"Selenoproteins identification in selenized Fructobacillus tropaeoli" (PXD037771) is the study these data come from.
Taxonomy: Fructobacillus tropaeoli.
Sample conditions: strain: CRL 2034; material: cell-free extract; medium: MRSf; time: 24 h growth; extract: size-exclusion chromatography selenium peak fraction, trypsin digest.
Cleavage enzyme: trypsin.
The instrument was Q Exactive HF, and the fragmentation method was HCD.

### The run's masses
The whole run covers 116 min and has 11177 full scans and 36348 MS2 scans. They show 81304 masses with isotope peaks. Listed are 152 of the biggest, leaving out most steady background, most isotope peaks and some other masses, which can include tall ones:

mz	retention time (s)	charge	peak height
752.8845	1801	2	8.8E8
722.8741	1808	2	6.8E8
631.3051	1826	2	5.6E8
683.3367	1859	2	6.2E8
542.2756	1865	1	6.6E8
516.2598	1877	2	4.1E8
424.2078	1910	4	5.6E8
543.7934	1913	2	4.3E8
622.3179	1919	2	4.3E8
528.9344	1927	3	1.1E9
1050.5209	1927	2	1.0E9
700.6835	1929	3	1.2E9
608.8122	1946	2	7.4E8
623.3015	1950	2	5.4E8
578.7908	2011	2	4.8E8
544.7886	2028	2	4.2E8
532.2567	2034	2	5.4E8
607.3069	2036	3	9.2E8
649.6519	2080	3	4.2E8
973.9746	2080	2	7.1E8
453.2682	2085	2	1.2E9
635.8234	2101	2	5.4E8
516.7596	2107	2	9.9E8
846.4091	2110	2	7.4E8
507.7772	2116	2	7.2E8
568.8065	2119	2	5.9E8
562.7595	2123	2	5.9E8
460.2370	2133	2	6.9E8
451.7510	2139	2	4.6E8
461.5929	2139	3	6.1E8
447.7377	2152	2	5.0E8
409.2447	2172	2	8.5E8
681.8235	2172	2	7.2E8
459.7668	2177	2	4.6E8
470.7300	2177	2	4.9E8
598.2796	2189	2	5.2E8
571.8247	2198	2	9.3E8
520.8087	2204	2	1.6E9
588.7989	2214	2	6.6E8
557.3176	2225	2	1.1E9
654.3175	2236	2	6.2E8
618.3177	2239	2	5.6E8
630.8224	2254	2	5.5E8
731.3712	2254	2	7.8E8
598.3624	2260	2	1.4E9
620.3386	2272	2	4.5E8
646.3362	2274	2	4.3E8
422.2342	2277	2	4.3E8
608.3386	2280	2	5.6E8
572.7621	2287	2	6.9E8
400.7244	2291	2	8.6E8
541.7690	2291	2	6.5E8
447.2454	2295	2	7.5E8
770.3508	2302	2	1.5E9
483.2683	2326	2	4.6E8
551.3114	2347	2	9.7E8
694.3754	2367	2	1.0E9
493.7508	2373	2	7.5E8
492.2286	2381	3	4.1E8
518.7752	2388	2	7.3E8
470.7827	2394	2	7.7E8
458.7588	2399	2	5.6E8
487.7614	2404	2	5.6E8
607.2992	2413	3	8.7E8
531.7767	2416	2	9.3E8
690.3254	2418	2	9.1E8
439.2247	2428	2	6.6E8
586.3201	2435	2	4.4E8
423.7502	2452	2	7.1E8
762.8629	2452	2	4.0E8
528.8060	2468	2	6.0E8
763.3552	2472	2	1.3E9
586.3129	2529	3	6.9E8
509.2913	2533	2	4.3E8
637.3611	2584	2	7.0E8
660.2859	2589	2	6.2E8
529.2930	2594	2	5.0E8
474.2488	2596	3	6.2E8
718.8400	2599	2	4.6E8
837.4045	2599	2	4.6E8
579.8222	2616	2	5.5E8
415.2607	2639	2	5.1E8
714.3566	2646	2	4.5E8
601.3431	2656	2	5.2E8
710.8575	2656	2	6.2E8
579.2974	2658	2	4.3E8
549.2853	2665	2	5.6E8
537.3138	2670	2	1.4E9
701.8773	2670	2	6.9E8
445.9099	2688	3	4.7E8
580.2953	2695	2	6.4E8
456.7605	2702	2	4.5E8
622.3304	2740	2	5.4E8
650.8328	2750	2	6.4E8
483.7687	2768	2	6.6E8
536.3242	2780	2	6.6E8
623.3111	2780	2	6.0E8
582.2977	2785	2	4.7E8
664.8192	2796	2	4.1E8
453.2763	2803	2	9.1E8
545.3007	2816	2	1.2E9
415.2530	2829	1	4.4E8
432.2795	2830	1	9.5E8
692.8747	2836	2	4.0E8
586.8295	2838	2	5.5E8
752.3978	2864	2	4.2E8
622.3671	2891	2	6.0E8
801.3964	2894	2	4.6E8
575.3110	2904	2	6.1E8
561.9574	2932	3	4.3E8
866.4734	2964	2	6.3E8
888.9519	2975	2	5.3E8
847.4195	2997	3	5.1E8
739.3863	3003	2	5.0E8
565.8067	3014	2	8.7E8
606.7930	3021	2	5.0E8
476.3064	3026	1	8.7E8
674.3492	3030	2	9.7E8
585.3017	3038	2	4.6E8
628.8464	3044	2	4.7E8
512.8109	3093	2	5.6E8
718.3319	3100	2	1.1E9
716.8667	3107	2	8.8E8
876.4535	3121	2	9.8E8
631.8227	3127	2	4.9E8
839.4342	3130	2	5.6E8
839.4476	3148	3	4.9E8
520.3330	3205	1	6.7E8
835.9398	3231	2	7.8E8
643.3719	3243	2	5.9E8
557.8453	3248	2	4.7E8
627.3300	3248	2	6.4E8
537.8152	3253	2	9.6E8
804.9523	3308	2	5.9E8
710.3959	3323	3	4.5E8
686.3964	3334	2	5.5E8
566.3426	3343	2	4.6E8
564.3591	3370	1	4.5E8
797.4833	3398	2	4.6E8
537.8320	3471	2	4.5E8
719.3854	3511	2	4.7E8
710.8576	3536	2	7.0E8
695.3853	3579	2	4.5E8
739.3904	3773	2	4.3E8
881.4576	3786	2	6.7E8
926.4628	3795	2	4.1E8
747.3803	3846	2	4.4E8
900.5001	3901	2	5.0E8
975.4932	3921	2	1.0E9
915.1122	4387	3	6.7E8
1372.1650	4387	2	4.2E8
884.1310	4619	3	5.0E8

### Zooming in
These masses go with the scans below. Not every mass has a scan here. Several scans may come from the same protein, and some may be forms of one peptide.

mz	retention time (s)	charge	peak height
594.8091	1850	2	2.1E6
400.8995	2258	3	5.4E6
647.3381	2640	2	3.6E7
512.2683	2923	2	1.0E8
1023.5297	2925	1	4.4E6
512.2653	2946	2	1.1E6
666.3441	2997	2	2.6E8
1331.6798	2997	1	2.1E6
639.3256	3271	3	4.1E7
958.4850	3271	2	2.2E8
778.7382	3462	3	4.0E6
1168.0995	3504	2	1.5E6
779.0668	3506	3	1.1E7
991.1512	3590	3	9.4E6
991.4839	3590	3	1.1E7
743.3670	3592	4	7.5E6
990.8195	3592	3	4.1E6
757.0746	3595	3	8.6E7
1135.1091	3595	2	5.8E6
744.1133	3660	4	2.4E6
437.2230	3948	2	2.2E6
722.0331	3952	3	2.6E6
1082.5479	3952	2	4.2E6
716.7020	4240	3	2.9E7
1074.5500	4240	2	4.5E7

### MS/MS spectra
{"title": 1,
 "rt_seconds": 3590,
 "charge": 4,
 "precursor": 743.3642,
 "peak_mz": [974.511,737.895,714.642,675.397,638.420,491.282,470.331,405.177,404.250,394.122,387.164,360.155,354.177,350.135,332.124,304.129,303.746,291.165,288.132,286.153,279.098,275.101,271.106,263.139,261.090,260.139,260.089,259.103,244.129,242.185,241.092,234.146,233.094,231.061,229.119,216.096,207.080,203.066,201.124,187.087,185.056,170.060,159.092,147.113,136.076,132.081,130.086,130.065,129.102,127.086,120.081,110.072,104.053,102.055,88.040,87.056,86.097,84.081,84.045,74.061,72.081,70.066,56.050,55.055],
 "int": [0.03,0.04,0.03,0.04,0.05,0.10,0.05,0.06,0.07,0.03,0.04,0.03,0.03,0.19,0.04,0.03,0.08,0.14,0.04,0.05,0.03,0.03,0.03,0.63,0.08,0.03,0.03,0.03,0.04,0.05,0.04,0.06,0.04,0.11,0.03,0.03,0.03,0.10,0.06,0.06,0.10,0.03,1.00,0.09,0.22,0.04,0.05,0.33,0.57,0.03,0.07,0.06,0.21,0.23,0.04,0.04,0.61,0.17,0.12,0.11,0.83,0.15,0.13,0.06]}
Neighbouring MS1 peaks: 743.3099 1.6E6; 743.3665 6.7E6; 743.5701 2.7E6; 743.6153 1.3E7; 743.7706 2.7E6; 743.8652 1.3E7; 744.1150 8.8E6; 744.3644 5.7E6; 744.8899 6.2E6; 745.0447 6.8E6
Assigned peaks: 147.113 y1 +K, 74.061 y1++, 234.146 y2 +S, 291.165 y3 +G, 404.250 y4 +L, 491.282 y5 +S, 675.397 y7 +AL, 974.511 y10 +PSD, 231.061 b2 +DD, 394.122 b3 +Y, 129.102 y1-H2O, 130.086 y1-NH3, 88.040 a1, 203.066 a2, 201.124 int. SI, 216.096 int. TN, 229.119 int. EV, 233.094 int. TM, 241.092 int. NGS-H2O, 242.185 int. KL, 244.129 int. DK, 259.103 int. NGS, 260.139 int. WT-CO, 261.090 int. ME, 279.098 int. DY, 286.153 int. VW, 288.132 int. WT, 360.155 int. MEV, 70.066 Imm-P, 72.081 Imm-V, 84.045 Imm-E-H2O, 84.081 Imm-K-NH3, 86.097 Imm-L/I, 87.056 Imm-N, 102.055 Imm-E, 104.053 Imm-M, 136.076 Imm-Y, 159.092 Imm-W
Candidates, best first:
* DDYDKLTMEVWTNGSIKPSDALSLGSK | good, 90%
From: DNA-directed RNA polymerase subunit alpha (rpoA, A0A3F3H3N8)

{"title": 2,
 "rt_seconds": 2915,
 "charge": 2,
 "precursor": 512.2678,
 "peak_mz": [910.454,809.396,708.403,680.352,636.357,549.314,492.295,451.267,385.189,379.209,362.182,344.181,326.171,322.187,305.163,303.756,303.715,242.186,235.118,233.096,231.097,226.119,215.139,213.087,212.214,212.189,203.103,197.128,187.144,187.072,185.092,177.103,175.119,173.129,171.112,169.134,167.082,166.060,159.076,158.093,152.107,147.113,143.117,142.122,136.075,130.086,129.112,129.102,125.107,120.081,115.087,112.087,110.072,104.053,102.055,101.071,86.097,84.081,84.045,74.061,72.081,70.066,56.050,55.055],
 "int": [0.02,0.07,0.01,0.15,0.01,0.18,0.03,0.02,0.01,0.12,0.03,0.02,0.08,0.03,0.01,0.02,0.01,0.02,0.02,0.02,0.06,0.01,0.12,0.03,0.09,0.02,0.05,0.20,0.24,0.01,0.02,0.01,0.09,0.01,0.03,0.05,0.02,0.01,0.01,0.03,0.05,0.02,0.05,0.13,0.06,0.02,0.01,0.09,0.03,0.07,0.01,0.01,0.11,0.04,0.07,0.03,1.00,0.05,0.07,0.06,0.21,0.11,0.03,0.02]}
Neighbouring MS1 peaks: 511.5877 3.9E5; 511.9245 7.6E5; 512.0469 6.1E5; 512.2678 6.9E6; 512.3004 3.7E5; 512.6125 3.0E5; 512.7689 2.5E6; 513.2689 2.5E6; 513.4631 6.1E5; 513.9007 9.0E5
Assigned peaks: 175.119 y1 +R, 322.187 y2 +F, 379.209 y3 +G, 492.295 y4 +L, 549.314 y5 +G, 680.352 y6 +M, 809.396 y7 +E, 215.139 b2 +LT, 344.181 b3 +E, 158.093 y1-NH3, 305.163 y2-NH3, 362.182 y3-NH3, 197.128 b2-H2O, 326.171 b3-H2O, 187.144 a2, 143.117 int. GL-CO, 171.112 int. GL, 203.103 int. TE-CO, 213.087 int. TE-H2O, 231.097 int. TE, 74.061 Imm-T, 84.045 Imm-E-H2O, 86.097 Imm-L/I, 102.055 Imm-E, 104.053 Imm-M, 112.087 Imm-R-NH3, 120.081 Imm-F, 129.112 Imm-R
Candidates, best first:
* LTEMGLGFR | firm, 99%
From: DNA-directed RNA polymerase subunit alpha (rpoA, A0A3F3H3N8)

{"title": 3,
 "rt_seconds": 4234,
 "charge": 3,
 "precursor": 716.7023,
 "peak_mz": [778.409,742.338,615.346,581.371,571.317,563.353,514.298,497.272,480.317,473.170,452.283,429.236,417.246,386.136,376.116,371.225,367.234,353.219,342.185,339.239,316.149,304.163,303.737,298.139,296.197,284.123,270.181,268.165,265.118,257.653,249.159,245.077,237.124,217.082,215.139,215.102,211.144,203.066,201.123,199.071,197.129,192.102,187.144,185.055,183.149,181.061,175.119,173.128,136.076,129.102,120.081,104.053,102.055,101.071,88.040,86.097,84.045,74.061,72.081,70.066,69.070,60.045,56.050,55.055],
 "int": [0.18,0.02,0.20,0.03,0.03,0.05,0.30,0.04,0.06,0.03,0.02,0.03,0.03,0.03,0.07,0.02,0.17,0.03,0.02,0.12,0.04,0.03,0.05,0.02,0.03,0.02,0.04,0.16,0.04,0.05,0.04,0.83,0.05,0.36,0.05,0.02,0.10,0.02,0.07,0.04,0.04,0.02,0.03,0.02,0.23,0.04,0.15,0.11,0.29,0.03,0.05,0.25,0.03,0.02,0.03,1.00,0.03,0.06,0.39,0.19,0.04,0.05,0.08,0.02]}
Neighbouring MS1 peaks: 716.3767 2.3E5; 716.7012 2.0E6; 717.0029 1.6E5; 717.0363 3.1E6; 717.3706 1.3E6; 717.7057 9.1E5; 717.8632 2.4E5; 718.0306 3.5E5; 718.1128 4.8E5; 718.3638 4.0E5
Assigned peaks: 175.119 y1 +R, 304.163 y2 +E, 417.246 y3 +I, 514.298 y4 +P, 257.653 y4++, 615.346 y5 +T, 778.409 y6 +Y, 245.077 b2 +DE, 376.116 b3 +M, 473.170 b4 +P, 742.338 b7 +IGV, 497.272 y4-NH3, 88.040 a1, 217.082 a2, 173.128 int. TV-CO, 183.149 int. PI-CO, 185.055 int. DS-H2O, 187.144 int. LT-CO, 197.129 int. LT-H2O, 201.123 int. TV, 203.066 int. DS, 211.144 int. PI, 215.102 int. VD, 215.139 int. LT, 237.124 int. YT-CO, 265.118 int. YT, 268.165 int. PIG, 270.181 int. IGV, 298.139 int. TVD-H2O, 316.149 int. TVD, 342.185 int. MPI, 367.234 int. PIGV, 371.225 int. GVLT, 429.236 int. LTVD, 480.317 int. PIGVL, 60.045 Imm-S, 70.066 Imm-P, 72.081 Imm-V, 74.061 Imm-T, 84.045 Imm-E-H2O, 86.097 Imm-L/I, 102.055 Imm-E, 104.053 Imm-M, 136.076 Imm-Y
Candidates, best first:
* DEMPIGVLTVDSIYTPIER | firm, 99%
From: DNA-directed RNA polymerase subunit alpha (rpoA, A0A3F3H3N8)

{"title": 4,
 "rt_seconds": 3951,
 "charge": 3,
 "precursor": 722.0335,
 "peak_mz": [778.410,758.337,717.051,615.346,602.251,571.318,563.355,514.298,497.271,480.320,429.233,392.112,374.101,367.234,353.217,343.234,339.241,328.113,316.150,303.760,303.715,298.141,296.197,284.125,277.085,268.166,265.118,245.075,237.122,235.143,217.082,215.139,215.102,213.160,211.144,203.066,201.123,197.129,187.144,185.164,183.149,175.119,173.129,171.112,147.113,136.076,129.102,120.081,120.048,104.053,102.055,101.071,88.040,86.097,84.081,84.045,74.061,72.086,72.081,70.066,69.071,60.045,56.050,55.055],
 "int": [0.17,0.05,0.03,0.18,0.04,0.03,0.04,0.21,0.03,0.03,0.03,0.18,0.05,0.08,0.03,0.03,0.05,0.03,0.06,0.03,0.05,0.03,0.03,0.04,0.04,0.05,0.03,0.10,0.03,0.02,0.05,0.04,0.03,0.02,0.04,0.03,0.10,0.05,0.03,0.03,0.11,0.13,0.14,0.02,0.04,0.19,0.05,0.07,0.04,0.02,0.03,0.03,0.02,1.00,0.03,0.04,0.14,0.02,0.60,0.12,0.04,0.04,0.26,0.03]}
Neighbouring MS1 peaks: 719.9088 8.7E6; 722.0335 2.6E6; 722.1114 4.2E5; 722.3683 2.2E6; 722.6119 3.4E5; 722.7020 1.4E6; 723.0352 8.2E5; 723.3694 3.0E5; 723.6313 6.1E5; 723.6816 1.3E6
Relative to scan 3, this peptide measures about 15.99 Da heavier. The peaks in common include that scan's b2, y1, y4, y5 and y6. Shifted by that mass: scan 3's b3 to 392.112, b7 to 758.337.
Assigned peaks: 175.119 y1 +R, 514.298 y4 +PIE, 615.346 y5 +T, 778.410 y6 +Y, 245.075 b2 +DE, 392.112 b3 +M[+15.9949], 602.251 b5 +PI, 758.337 b7 +GV, 497.271 y4-NH3, 328.113 b3-CH4SO, 374.101 b3-H2O, 88.040 a1, 217.082 a2, 171.112 int. IG, 173.129 int. TV-CO, 183.149 int. PI-CO, 185.164 int. VL-CO, 187.144 int. LT-CO, 197.129 int. LT-H2O, 201.123 int. TV, 203.066 int. DS, 211.144 int. PI, 213.160 int. VL, 215.102 int. VD, 215.139 int. LT, 237.122 int. YT-CO, 265.118 int. YT, 268.166 int. PIG, 277.085 int. EM[+15.9949], 298.141 int. TVD-H2O, 316.150 int. TVD, 367.234 int. PIGV, 429.233 int. LTVD, 480.320 int. PIGVL, 60.045 Imm-S, 70.066 Imm-P, 72.081 Imm-V, 74.061 Imm-T, 84.045 Imm-E-H2O, 86.097 Imm-L/I, 102.055 Imm-E, 104.053 Imm-M, 136.076 Imm-Y
Candidates, best first:
* DEM[+15.9949]PIGVLTVDSIYTPIER | good, 90%
From: DNA-directed RNA polymerase subunit alpha (rpoA, A0A3F3H3N8)

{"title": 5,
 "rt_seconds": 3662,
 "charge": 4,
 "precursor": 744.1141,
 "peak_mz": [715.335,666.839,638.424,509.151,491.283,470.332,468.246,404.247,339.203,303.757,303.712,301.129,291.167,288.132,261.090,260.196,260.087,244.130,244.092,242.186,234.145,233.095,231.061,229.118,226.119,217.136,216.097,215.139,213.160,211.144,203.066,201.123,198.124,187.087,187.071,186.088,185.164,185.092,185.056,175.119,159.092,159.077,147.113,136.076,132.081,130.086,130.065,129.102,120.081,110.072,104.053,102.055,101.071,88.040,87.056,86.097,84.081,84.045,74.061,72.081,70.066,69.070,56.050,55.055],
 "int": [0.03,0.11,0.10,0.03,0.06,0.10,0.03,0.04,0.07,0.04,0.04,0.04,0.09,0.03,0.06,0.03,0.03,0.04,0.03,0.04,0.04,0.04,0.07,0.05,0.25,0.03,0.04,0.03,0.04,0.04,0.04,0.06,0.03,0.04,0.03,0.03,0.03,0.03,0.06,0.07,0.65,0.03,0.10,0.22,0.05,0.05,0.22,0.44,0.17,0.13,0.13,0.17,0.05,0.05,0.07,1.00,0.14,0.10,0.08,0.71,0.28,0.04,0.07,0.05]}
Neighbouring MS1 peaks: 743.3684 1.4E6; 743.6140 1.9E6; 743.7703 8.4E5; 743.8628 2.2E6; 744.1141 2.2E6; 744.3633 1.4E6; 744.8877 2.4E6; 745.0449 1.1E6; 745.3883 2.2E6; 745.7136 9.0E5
Assigned peaks: 147.113 y1 +K, 74.061 y1++, 234.145 y2 +S, 291.167 y3 +G, 404.247 y4 +L, 491.283 y5 +S, 231.061 b2 +DD, 509.151 b4 +YD, 129.102 y1-H2O, 130.086 y1-NH3, 88.040 a1, 203.066 a2, 159.077 int. DA-CO, 185.092 int. PS, 187.071 int. DA, 201.123 int. SI, 215.139 int. LT, 229.118 int. EV, 233.095 int. TM, 242.186 int. KL, 244.130 int. DK, 260.087 int. N[+0.9840]GS, 261.090 int. ME, 288.132 int. WT, 70.066 Imm-P, 72.081 Imm-V, 84.045 Imm-E-H2O, 84.081 Imm-K-NH3, 86.097 Imm-L/I, 102.055 Imm-E, 104.053 Imm-M, 136.076 Imm-Y, 159.092 Imm-W
Candidates, best first:
* DDYDKLTMEVWTN[+0.9840]GSIKPSDALSLGSK isolated at M+2 | tentative, 55%
From: DNA-directed RNA polymerase subunit alpha (rpoA, A0A3F3H3N8), if the peptide is right

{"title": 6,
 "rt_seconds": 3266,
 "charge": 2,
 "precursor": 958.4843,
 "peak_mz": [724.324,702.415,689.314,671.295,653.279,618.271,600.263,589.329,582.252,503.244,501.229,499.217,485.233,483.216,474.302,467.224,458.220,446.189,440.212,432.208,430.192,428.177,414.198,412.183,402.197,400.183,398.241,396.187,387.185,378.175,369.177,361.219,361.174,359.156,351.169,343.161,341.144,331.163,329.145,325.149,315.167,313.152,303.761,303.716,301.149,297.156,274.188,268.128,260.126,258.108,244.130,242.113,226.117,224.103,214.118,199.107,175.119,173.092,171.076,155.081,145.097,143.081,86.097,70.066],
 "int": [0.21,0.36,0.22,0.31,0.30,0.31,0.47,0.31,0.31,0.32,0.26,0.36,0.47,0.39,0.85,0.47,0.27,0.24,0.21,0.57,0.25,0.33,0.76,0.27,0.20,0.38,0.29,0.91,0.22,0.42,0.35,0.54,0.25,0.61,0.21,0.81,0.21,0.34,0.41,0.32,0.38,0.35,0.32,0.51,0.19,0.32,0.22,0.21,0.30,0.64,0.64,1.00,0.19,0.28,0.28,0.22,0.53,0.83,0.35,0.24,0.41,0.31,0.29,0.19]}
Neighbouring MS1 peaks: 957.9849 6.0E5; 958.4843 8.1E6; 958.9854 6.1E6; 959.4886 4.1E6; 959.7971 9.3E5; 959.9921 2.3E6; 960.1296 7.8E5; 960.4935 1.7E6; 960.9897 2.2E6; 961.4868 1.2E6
Assigned peaks: 175.119 y1 +R, 274.188 y2 +V, 361.219 y3 +S, 474.302 y4 +L, 589.329 y5 +D, 702.415 y6 +L, 173.092 b2 +AT, 260.126 b3 +S, 361.174 b4 +T, 432.208 b5 +A, 503.244 b6 +A, 618.271 b7 +D, 689.314 b8 +A, 155.081 b2-H2O, 242.113 b3-H2O, 343.161 b4-H2O, 414.198 b5-H2O, 485.233 b6-H2O, 600.263 b7-H2O, 671.295 b8-H2O, 145.097 a2, 143.081 int. AA, 226.117 int. TAA-H2O, 244.130 int. TAA, 258.108 int. AAD, 329.145 int. AADA, 331.163 int. STAA, 359.156 int. TAAD, 70.066 Imm-P, 86.097 Imm-L/I
Candidates, best first:
* ATSTAADAAPIEDLDLSVR | firm, 99%
From: DNA-directed RNA polymerase subunit alpha (rpoA, A0A3F3H3N8)

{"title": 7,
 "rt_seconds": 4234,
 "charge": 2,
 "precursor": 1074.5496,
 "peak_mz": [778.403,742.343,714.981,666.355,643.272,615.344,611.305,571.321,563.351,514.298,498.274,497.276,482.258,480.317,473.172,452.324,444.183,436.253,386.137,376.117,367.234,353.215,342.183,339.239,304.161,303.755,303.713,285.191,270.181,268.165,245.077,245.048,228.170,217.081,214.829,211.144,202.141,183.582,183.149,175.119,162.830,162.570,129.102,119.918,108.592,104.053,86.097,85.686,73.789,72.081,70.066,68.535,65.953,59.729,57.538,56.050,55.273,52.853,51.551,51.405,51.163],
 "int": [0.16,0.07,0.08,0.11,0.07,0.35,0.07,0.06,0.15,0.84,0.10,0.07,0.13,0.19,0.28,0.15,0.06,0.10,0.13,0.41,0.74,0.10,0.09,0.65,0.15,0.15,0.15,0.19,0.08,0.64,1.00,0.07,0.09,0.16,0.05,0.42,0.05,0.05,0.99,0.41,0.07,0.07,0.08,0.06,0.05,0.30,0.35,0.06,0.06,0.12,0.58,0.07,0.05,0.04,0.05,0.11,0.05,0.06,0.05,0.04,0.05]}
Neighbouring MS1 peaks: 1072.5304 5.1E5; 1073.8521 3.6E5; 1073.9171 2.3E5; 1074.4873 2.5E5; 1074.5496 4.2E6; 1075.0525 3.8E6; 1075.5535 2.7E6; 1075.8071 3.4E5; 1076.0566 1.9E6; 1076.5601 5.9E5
Same neutral mass as scan 3, in a different charge state and at about the same time. Recurring here: that scan's b3, b4, b7, y1, y2, y4, y5 and y6.
Assigned peaks: 175.119 y1 +R, 304.161 y2 +E, 514.298 y4 +PI, 615.344 y5 +T, 778.403 y6 +Y, 245.077 b2 +DE, 376.117 b3 +M, 473.172 b4 +P, 643.272 b6 +IG, 742.343 b7 +V, 497.276 y4-NH3, 217.081 a2, 183.149 int. PI-CO, 211.144 int. PI, 268.165 int. PIG, 270.181 int. IGV, 342.183 int. MPI, 367.234 int. PIGV, 480.317 int. PIGVL, 70.066 Imm-P, 72.081 Imm-V, 86.097 Imm-L/I, 104.053 Imm-M
Candidates, best first:
* DEMPIGVLTVDSIYTPIER | firm, 99%
From: DNA-directed RNA polymerase subunit alpha (rpoA, A0A3F3H3N8)

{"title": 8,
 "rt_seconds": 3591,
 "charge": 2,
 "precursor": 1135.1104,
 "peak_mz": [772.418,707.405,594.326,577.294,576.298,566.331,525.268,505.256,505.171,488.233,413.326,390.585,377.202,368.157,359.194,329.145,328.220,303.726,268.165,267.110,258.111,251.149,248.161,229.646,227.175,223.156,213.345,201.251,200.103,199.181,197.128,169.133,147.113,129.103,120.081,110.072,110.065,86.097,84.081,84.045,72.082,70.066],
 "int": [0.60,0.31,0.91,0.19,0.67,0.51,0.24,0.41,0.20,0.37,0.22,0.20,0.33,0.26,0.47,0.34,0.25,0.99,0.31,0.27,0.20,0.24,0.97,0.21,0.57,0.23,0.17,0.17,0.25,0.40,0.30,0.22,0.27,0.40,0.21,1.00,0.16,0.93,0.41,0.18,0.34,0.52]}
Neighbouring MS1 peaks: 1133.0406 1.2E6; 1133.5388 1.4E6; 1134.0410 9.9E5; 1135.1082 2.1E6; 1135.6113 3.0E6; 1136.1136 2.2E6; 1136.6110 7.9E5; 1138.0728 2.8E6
Assigned peaks: 147.113 y1 +K, 248.161 y2 +T, 377.202 y3 +E, 505.256 y4 +Q, 576.298 y5 +A, 772.418 y7 +PV, 227.175 b2 +IL, 328.220 b3 +T, 594.326 b5 +EH, 707.405 b6 +L, 129.103 y1-H2O, 359.194 y3-H2O, 488.233 y4-NH3, 199.181 a2, 566.331 a5, 169.133 int. PV-CO, 197.128 int. PV, 200.103 int. AQ, 223.156 int. HL-CO, 251.149 int. HL, 267.110 int. EH, 268.165 int. PVA, 329.145 int. AQE, 368.157 int. TEH, 525.268 int. PVAQE, 70.066 Imm-P, 72.082 Imm-V, 84.045 Imm-E-H2O, 84.081 Imm-K-NH3, 86.097 Imm-L/I, 110.072 Imm-H, 120.081 Imm-F
Candidates, best first:
* ILTEHLNLFTDISPVAQETK | firm, 99%
From: DNA-directed RNA polymerase subunit alpha (rpoA, A0A3F3H3N8)

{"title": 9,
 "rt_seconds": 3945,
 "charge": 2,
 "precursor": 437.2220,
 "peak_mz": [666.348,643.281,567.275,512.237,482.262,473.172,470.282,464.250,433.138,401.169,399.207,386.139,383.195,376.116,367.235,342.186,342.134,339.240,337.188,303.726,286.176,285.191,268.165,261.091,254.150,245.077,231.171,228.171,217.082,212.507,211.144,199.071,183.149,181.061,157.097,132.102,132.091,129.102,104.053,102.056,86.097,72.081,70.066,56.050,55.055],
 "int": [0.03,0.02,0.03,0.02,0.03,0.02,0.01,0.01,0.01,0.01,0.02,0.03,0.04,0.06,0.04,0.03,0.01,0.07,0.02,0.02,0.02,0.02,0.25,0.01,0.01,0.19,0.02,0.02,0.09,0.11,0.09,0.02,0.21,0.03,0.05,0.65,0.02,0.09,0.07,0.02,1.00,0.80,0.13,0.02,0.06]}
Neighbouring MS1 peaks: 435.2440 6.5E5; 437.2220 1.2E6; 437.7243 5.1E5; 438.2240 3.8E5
Relative to scan 7, the neutral mass is about 1274.66 Da lighter. Recurring here: scan 7's b2, b3, b4 and b6.
Assigned peaks: 132.102 y1 +L, 231.171 y2 +V, 245.077 b2 +DE, 376.116 b3 +M, 473.172 b4 +P, 643.281 b6 +IG, 217.082 a2, 129.102 int. GV-CO, 157.097 int. GV, 183.149 int. PI-CO, 211.144 int. PI, 261.091 int. EM, 268.165 int. PIG, 342.186 int. MPI, 367.235 int. PIGV, 399.207 int. MPIG, 70.066 Imm-P, 72.081 Imm-V, 86.097 Imm-L/I, 102.056 Imm-E, 104.053 Imm-M
Candidates, best first:
* DEMPIGVL | good, 95%
From: DNA-directed RNA polymerase subunit alpha (rpoA, A0A3F3H3N8)

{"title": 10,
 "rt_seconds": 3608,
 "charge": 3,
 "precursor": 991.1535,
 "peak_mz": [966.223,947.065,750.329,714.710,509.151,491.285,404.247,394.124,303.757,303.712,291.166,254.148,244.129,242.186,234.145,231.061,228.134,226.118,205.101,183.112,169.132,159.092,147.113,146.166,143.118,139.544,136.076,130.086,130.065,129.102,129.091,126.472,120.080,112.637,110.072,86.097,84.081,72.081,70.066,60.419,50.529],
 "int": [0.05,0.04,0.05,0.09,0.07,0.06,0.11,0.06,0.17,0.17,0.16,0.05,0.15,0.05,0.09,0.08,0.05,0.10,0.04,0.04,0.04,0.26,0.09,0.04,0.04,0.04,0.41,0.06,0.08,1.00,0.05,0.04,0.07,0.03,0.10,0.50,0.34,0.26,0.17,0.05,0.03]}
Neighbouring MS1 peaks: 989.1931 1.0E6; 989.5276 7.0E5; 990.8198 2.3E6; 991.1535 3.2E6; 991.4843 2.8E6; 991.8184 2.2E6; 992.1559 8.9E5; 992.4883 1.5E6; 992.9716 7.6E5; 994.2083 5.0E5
Assigned peaks: 147.113 y1 +K, 234.145 y2 +S, 291.166 y3 +G, 404.247 y4 +L, 491.285 y5 +S, 231.061 b2 +DD, 394.124 b3 +Y, 509.151 b4 +D, 750.329 b6 +KL, 129.102 y1-H2O, 130.086 y1-NH3, 242.186 int. KL, 244.129 int. DK, 70.066 Imm-P, 72.081 Imm-V, 84.081 Imm-K-NH3, 86.097 Imm-L/I, 136.076 Imm-Y, 159.092 Imm-W
Candidates, best first:
* DDYDKLTMEVWTNGSIKPSDALSLGSK isolated at M+1 | good, 85%
From: DNA-directed RNA polymerase subunit alpha (rpoA, A0A3F3H3N8)

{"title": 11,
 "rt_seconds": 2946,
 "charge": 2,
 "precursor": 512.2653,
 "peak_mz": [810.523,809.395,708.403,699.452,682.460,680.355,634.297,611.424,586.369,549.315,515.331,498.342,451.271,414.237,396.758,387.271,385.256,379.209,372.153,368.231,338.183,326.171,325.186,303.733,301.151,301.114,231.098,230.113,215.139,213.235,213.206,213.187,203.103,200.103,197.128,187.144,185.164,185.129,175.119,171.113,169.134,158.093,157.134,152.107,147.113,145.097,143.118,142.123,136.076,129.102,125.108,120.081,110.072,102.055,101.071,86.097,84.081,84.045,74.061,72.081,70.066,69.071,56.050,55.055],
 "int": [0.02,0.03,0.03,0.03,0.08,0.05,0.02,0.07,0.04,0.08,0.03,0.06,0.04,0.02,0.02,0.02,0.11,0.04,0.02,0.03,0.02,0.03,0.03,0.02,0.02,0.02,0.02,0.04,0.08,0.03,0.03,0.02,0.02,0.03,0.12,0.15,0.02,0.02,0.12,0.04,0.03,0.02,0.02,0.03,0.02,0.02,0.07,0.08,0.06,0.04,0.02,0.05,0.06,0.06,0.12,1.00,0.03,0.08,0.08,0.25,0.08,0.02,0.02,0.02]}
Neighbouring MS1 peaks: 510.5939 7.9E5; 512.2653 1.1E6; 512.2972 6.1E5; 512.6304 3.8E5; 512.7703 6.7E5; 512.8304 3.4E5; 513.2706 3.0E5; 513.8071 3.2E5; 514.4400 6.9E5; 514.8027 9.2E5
The same precursor as scan 2. Shared peaks include that scan's b2, y1, y3, y5, y6 and y7.
Assigned peaks: 175.119 y1 +R, 379.209 y3 +GF, 549.315 y5 +GL, 680.355 y6 +M, 809.395 y7 +E, 215.139 b2 +LT, 158.093 y1-NH3, 197.128 b2-H2O, 326.171 b3-H2O, 187.144 a2, 143.118 int. GL-CO, 171.113 int. GL, 203.103 int. TE-CO, 231.098 int. TE, 74.061 Imm-T, 84.045 Imm-E-H2O, 86.097 Imm-L/I, 102.055 Imm-E, 120.081 Imm-F
Candidates, best first:
* LTEMGLGFR | good, 90%
From: DNA-directed RNA polymerase subunit alpha (rpoA, A0A3F3H3N8)
Probably mixed in: LTQAILPIR (2+), giving 385.256 y3, 414.237 b4, 498.342 y4, 611.424 y5, 682.460 y6, 810.523 y7

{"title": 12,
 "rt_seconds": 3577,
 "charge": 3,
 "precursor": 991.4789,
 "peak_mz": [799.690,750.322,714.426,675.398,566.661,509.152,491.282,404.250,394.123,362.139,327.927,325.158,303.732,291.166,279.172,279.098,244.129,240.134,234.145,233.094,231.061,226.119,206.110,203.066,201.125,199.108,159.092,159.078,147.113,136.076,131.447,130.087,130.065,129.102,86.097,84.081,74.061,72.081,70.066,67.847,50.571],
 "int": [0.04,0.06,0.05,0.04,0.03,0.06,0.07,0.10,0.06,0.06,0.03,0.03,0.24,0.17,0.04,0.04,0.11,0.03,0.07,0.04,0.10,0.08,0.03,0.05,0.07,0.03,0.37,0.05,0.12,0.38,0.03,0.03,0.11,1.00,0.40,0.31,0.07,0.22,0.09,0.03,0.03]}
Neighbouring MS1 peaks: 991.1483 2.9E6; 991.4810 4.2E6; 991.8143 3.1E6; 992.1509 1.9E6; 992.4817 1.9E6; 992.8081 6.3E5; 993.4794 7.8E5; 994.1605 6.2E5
Assigned peaks: 147.113 y1 +K, 74.061 y1++, 234.145 y2 +S, 291.166 y3 +G, 404.250 y4 +L, 491.282 y5 +S, 675.398 y7 +AL, 231.061 b2 +DD, 394.123 b3 +Y, 509.152 b4 +D, 750.322 b6 +KL, 129.102 y1-H2O, 130.087 y1-NH3, 203.066 a2, 201.125 int. SI, 233.094 int. TM, 244.129 int. DK, 279.098 int. DY, 362.139 int. TME, 70.066 Imm-P, 72.081 Imm-V, 84.081 Imm-K-NH3, 86.097 Imm-L/I, 136.076 Imm-Y, 159.092 Imm-W
Candidates, best first:
* DDYDKLTMEVWTN[+0.9840]GSIKPSDALSLGSK isolated at M+1 | good, 90%
From: DNA-directed RNA polymerase subunit alpha (rpoA, A0A3F3H3N8)

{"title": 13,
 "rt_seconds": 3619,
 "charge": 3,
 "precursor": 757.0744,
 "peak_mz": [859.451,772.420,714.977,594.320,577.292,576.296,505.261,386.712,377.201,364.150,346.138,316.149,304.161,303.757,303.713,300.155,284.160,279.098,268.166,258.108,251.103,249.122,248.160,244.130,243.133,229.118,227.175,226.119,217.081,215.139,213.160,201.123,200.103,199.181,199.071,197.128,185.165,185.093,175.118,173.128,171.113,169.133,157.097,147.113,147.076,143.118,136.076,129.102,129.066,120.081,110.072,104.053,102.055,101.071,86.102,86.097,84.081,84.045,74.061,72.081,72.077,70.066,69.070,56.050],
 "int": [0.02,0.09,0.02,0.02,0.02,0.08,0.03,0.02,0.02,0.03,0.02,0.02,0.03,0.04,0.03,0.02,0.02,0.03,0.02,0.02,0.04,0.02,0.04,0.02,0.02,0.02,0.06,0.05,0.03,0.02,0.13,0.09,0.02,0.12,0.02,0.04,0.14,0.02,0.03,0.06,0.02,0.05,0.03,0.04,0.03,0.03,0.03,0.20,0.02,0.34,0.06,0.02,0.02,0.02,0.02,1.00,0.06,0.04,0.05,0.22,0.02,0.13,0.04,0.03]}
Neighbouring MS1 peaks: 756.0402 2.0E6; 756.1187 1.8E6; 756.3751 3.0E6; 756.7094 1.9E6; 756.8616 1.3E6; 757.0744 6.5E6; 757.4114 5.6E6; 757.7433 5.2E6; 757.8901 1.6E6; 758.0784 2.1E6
Same neutral mass as scan 8, at another charge and at about the same time. Shared peaks include scan 8's b2, b5, y1, y2, y3, y4, y5 and y7.
Assigned peaks: 147.113 y1 +K, 74.061 y1++, 248.160 y2 +T, 377.201 y3 +E, 505.261 y4 +Q, 576.296 y5 +A, 772.420 y7 +PV, 386.712 y7++, 859.451 y8 +S, 227.175 b2 +IL, 594.320 b5 +TEH, 129.102 y1-H2O, 244.130 y4-H2O++, 199.181 a2, 143.118 int. VA-CO, 157.097 int. SP-CO, 169.133 int. PV-CO, 171.113 int. VA, 173.128 int. IS-CO, 185.093 int. SP, 197.128 int. PV, 199.071 int. TD-H2O, 200.103 int. AQ, 201.123 int. IS, 215.139 int. LT, 217.081 int. TD, 229.118 int. DI, 249.122 int. FT, 258.108 int. QE, 268.166 int. PVA, 284.160 int. SPV, 316.149 int. DIS, 346.138 int. FTD-H2O, 364.150 int. FTD, 70.066 Imm-P, 72.081 Imm-V, 84.045 Imm-E-H2O, 84.081 Imm-K-NH3, 86.097 Imm-L/I, 101.071 Imm-Q, 102.055 Imm-E, 110.072 Imm-H, 120.081 Imm-F
Candidates, best first:
* ILTEHLNLFTDISPVAQETK | good, 90%
From: DNA-directed RNA polymerase subunit alpha (rpoA, A0A3F3H3N8)

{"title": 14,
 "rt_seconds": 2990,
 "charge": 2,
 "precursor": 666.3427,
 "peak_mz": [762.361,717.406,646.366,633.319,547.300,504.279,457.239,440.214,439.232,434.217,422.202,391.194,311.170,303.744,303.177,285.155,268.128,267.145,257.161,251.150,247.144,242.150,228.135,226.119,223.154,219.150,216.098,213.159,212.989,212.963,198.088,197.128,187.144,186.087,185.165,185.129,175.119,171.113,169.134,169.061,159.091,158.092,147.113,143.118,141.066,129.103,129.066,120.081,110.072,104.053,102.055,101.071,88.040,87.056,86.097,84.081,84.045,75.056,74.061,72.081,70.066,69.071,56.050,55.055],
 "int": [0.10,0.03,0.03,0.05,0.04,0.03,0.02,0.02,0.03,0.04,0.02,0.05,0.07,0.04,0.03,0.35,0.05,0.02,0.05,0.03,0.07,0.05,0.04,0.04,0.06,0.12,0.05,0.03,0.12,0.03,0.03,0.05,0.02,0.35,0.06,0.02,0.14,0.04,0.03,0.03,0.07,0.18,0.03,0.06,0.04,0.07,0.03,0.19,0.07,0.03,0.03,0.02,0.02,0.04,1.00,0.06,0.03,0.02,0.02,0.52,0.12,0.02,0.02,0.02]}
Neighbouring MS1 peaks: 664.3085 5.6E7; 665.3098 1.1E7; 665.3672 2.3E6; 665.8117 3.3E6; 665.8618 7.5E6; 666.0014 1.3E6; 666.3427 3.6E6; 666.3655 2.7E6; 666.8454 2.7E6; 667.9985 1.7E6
Assigned peaks: 175.119 y1 +R, 391.194 y3 +TD, 504.279 y4 +L, 633.319 y5 +E, 762.361 y6 +E, 129.066 b2 +AG, 242.150 b3 +I, 457.239 b5 +NT, 158.092 y1-NH3, 439.232 b5-H2O, 440.214 b5-NH3, 101.071 a2, 285.155 int. GIN, 74.061 Imm-T, 84.045 Imm-E-H2O, 86.097 Imm-L/I, 87.056 Imm-N, 88.040 Imm-D, 102.055 Imm-E
Candidates, best first:
* AGINTIEELTDR | firm, 99%
From: DNA-directed RNA polymerase subunit alpha (rpoA, A0A3F3H3N8)

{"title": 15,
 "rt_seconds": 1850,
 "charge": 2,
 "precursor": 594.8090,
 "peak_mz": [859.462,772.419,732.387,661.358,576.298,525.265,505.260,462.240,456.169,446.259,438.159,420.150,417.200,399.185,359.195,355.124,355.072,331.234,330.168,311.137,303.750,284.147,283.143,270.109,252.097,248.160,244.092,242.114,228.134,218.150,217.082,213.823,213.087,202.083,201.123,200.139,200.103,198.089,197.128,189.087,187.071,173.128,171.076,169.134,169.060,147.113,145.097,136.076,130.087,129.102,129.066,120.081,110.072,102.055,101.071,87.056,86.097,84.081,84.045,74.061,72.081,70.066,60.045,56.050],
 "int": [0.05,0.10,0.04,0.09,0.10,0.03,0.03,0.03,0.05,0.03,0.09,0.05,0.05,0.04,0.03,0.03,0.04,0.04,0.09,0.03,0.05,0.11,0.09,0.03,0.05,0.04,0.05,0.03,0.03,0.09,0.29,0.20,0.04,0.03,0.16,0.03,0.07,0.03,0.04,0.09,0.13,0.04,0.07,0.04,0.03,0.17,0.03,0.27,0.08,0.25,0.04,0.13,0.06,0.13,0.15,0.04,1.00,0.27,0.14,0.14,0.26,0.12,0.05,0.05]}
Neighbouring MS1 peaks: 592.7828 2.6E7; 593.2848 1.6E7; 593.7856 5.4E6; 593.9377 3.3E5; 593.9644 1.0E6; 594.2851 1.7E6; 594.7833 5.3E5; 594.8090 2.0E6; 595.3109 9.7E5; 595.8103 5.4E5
Compared with scan 13, the neutral mass is about 1080.60 Da lighter. Recurring here: that scan's y1, y2, y4, y5 and y7.
Assigned peaks: 147.113 y1 +K, 248.160 y2 +T, 505.260 y4 +QE, 576.298 y5 +A, 772.419 y7 +PV, 217.082 b2 +TD, 330.168 b3 +I, 417.200 b4 +S, 129.102 y1-H2O, 130.087 y1-NH3, 359.195 y3-H2O, 399.185 b4-H2O, 74.061 a1, 189.087 a2, 169.134 int. PV-CO, 173.128 int. IS-CO, 197.128 int. PV, 200.103 int. AQ, 201.123 int. IS, 525.265 int. PVAQE, 60.045 Imm-S, 70.066 Imm-P, 72.081 Imm-V, 84.045 Imm-E-H2O, 84.081 Imm-K-NH3, 86.097 Imm-L/I, 101.071 Imm-Q, 102.055 Imm-E
Candidates, best first:
* TDISPVAQETK | firm, 99%
From: DNA-directed RNA polymerase subunit alpha (rpoA, A0A3F3H3N8)

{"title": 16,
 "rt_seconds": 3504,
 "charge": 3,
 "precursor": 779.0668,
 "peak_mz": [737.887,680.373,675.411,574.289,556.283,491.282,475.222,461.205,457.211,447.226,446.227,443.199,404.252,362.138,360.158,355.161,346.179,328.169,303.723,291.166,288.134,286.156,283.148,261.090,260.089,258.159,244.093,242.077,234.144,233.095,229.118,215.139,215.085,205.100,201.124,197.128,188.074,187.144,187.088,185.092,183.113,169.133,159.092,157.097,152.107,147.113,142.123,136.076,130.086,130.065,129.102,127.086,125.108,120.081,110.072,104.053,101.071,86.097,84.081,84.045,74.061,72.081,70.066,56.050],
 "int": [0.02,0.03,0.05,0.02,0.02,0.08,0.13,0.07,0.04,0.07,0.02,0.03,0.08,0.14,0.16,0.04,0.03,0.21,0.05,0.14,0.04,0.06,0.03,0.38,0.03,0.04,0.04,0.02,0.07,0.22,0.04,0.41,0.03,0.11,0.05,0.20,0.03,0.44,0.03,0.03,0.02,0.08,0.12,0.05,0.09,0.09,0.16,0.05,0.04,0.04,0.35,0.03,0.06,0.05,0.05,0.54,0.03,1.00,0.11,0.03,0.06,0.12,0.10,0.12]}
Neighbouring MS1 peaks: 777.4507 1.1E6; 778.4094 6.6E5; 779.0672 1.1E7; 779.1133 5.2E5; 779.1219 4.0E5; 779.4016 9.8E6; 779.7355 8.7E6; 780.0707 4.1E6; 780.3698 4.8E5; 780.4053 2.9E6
Relative to scan 1, the neutral mass is about 635.25 Da lighter. Shared peaks include scan 1's y1, y1++, y2, y3, y4 and y5.
Assigned peaks: 147.113 y1 +K, 74.061 y1++, 234.144 y2 +S, 291.166 y3 +G, 404.252 y4 +L, 491.282 y5 +S, 680.373 y14++, 737.887 y15++ +N[+0.9840], 215.139 b2 +LT, 346.179 b3 +M, 475.222 b4 +E, 574.289 b5 +V, 129.102 y1-H2O, 130.086 y1-NH3, 197.128 b2-H2O, 328.169 b3-H2O, 457.211 b4-H2O, 556.283 b5-H2O, 187.144 a2, 447.226 a4, 157.097 int. PS-CO, 183.113 int. SI-H2O, 185.092 int. PS, 201.124 int. SI, 205.100 int. TM-CO, 215.085 int. TM-H2O, 229.118 int. EV, 233.095 int. TM, 242.077 int. N[+0.9840]GS-H2O, 258.159 int. VW-CO, 260.089 int. N[+0.9840]GS, 261.090 int. ME, 286.156 int. VW, 288.134 int. WT, 360.158 int. MEV, 362.138 int. TME, 461.205 int. TMEV, 70.066 Imm-P, 72.081 Imm-V, 84.045 Imm-E-H2O, 84.081 Imm-K-NH3, 86.097 Imm-L/I, 104.053 Imm-M, 159.092 Imm-W
Candidates, best first:
* LTMEVWTN[+0.9840]GSIKPSDALSLGSK | good, 90%
From: DNA-directed RNA polymerase subunit alpha (rpoA, A0A3F3H3N8)

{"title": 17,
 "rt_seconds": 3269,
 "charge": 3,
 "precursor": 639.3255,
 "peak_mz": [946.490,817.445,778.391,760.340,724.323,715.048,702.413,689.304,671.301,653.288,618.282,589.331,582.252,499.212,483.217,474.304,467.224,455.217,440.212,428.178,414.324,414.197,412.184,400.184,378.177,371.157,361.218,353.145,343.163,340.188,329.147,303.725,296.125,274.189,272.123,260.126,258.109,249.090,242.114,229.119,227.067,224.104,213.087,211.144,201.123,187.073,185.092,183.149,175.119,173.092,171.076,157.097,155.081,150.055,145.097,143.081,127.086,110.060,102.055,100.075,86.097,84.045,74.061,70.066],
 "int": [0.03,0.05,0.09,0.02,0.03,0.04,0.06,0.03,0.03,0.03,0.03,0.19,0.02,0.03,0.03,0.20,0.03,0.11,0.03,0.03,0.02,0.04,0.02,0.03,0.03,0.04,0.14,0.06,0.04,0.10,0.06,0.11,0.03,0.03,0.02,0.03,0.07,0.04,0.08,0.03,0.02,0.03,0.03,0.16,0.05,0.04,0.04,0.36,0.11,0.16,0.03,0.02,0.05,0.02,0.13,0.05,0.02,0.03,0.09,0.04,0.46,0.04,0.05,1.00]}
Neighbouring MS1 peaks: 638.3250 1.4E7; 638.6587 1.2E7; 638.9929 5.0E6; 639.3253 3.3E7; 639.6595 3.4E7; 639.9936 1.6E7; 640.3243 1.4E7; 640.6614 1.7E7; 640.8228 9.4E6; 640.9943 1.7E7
The same neutral mass as scan 6, in a different charge state and at about the same time. The peaks in common include that scan's b7, b8, y1, y2, y3, y4, y5 and y6.
Assigned peaks: 175.119 y1 +R, 274.189 y2 +V, 361.218 y3 +S, 474.304 y4 +L, 589.331 y5 +D, 702.413 y6 +L, 817.445 y7 +D, 946.490 y8 +E, 778.391 y15++, 173.092 b2 +AT, 260.126 b3 +S, 618.282 b7, 689.304 b8 +A, 760.340 b9 +A, 155.081 b2-H2O, 242.114 b3-H2O, 343.163 b4-H2O, 414.197 b5-H2O, 671.301 b8-H2O, 145.097 a2, 143.081 int. AA, 183.149 int. PI-CO, 187.073 int. AD, 201.123 int. LS, 211.144 int. PI, 229.119 int. DL, 258.109 int. AAD, 329.147 int. AADA, 340.188 int. PIE, 455.217 int. PIED, 70.066 Imm-P, 74.061 Imm-T, 84.045 Imm-E-H2O, 86.097 Imm-L/I, 102.055 Imm-E
Candidates, best first:
* ATSTAADAAPIEDLDLSVR | firm, 99%
From: DNA-directed RNA polymerase subunit alpha (rpoA, A0A3F3H3N8)

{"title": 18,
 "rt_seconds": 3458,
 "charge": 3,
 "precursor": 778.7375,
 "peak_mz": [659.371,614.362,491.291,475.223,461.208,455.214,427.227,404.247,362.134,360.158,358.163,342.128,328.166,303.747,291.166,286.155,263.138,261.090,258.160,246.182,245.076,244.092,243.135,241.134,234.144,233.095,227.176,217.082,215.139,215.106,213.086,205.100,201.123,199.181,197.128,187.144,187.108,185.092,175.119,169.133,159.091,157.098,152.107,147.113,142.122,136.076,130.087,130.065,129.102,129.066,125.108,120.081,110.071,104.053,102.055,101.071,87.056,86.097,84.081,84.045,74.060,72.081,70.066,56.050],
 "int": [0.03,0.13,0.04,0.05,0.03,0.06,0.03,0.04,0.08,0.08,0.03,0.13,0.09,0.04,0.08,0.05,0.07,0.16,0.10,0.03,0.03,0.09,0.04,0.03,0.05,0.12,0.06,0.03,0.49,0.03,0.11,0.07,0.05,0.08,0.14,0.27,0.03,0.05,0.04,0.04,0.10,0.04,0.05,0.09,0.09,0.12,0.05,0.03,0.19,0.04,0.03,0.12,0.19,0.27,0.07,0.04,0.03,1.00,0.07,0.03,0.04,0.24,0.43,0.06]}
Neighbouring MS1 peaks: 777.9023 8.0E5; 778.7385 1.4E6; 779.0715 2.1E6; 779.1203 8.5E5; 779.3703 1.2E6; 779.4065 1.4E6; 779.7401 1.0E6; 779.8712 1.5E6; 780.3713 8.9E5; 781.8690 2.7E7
Relative to scan 16, the neutral mass is about 0.99 Da lighter. The peaks in common include that scan's b2, b4, y1, y1++, y2, y3 and y4.
Assigned peaks: 147.113 y1 +K, 74.060 y1++, 234.144 y2 +S, 291.166 y3 +G, 404.247 y4 +L, 215.139 b2 +LT, 475.223 b4 +ME, 129.102 y1-H2O, 130.087 y1-NH3, 197.128 b2-H2O, 328.166 b3-H2O, 187.144 a2, 157.098 int. PS-CO, 185.092 int. PS, 201.123 int. SI, 205.100 int. TM-CO, 233.095 int. TM, 258.160 int. VW-CO, 261.090 int. ME, 286.155 int. VW, 360.158 int. MEV, 461.208 int. TMEV, 70.066 Imm-P, 72.081 Imm-V, 84.045 Imm-E-H2O, 84.081 Imm-K-NH3, 86.097 Imm-L/I, 87.056 Imm-N, 102.055 Imm-E, 104.053 Imm-M, 159.091 Imm-W
Candidates, best first:
* LTMEVWTNGSIKPSDALSLGSK | good, 90%
From: DNA-directed RNA polymerase subunit alpha (rpoA, A0A3F3H3N8)

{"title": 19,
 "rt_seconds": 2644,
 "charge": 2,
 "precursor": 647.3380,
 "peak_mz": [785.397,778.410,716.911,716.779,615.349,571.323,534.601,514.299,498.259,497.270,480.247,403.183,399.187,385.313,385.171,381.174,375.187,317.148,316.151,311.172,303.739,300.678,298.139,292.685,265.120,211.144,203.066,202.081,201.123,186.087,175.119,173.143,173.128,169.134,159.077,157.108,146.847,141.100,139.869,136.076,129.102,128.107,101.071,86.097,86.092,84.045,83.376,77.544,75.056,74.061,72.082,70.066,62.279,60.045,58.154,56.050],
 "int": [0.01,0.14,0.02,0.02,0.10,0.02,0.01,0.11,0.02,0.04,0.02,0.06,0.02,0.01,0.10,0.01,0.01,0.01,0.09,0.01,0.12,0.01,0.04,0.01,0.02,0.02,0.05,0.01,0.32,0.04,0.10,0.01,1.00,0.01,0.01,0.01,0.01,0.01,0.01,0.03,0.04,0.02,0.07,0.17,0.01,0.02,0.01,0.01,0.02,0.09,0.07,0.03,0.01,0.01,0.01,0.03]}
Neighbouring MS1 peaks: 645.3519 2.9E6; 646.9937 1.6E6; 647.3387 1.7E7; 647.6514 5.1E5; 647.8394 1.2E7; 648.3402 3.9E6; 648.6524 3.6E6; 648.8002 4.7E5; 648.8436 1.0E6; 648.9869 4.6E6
Relative to scan 7, this peptide measures about 854.42 Da lighter. Recurring here: scan 7's y1, y4, y5 and y6.
Assigned peaks: 175.119 y1 +R, 514.299 y4 +PIE, 615.349 y5 +T, 778.410 y6 +Y, 201.123 b2 +TV, 316.151 b3 +D, 403.183 b4 +S, 157.108 y1-H2O, 497.270 y4-NH3, 298.139 b3-H2O, 385.171 b4-H2O, 498.259 b5-H2O, 74.061 a1, 173.128 a2, 375.187 a4, 203.066 int. DS, 211.144 int. PI, 265.120 int. YT, 60.045 Imm-S, 70.066 Imm-P, 72.082 Imm-V, 84.045 Imm-E-H2O, 86.097 Imm-L/I, 136.076 Imm-Y
Candidates, best first:
* TVDSIYTPIER | firm, 99%
From: DNA-directed RNA polymerase subunit alpha (rpoA, A0A3F3H3N8)

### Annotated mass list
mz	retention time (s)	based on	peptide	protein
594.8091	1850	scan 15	TDISPVAQETK	rpoA
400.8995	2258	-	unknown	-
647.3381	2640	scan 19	TVDSIYTPIER	rpoA
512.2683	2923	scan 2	LTEMGLGFR	rpoA
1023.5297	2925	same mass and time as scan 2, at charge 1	LTEMGLGFR	rpoA
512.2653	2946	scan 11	LTEMGLGFR	rpoA
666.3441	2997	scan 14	AGINTIEELTDR	rpoA
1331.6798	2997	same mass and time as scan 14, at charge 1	AGINTIEELTDR	rpoA
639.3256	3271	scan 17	ATSTAADAAPIEDLDLSVR	rpoA
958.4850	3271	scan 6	ATSTAADAAPIEDLDLSVR	rpoA
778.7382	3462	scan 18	LTMEVWTNGSIKPSDALSLGSK	rpoA
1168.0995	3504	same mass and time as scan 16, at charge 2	LTMEVWTN[+0.9840]GSIKPSDALSLGSK	rpoA
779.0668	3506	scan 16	LTMEVWTN[+0.9840]GSIKPSDALSLGSK	rpoA
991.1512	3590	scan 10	DDYDKLTMEVWTNGSIKPSDALSLGSK isolated at M+1	rpoA
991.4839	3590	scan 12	DDYDKLTMEVWTN[+0.9840]GSIKPSDALSLGSK isolated at M+1	rpoA
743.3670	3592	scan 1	DDYDKLTMEVWTNGSIKPSDALSLGSK	rpoA
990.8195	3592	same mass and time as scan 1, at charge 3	DDYDKLTMEVWTNGSIKPSDALSLGSK	rpoA
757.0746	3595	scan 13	ILTEHLNLFTDISPVAQETK	rpoA
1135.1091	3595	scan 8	ILTEHLNLFTDISPVAQETK	rpoA
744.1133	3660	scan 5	DDYDKLTMEVWTN[+0.9840]GSIKPSDALSLGSK isolated at M+2 (uncertain)	rpoA, if the peptide is right
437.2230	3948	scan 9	DEMPIGVL	rpoA
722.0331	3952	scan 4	DEM[+15.9949]PIGVLTVDSIYTPIER	rpoA
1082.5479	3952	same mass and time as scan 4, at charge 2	DEM[+15.9949]PIGVLTVDSIYTPIER	rpoA
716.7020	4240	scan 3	DEMPIGVLTVDSIYTPIER	rpoA
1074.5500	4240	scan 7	DEMPIGVLTVDSIYTPIER	rpoA

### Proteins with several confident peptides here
- Scans 1, 2, 3, 4, 6, 7, 8, 9, 10, 11, 12, 13, 14, 15, 16, 17, 18 and 19: 10 peptides of DNA-directed RNA polymerase subunit alpha (rpoA, A0A3F3H3N8). These scans cover residues 157-175, 189-235, 243-261, 269-280 and 303-311 of its 314 residues. Scan 5 may belong here too.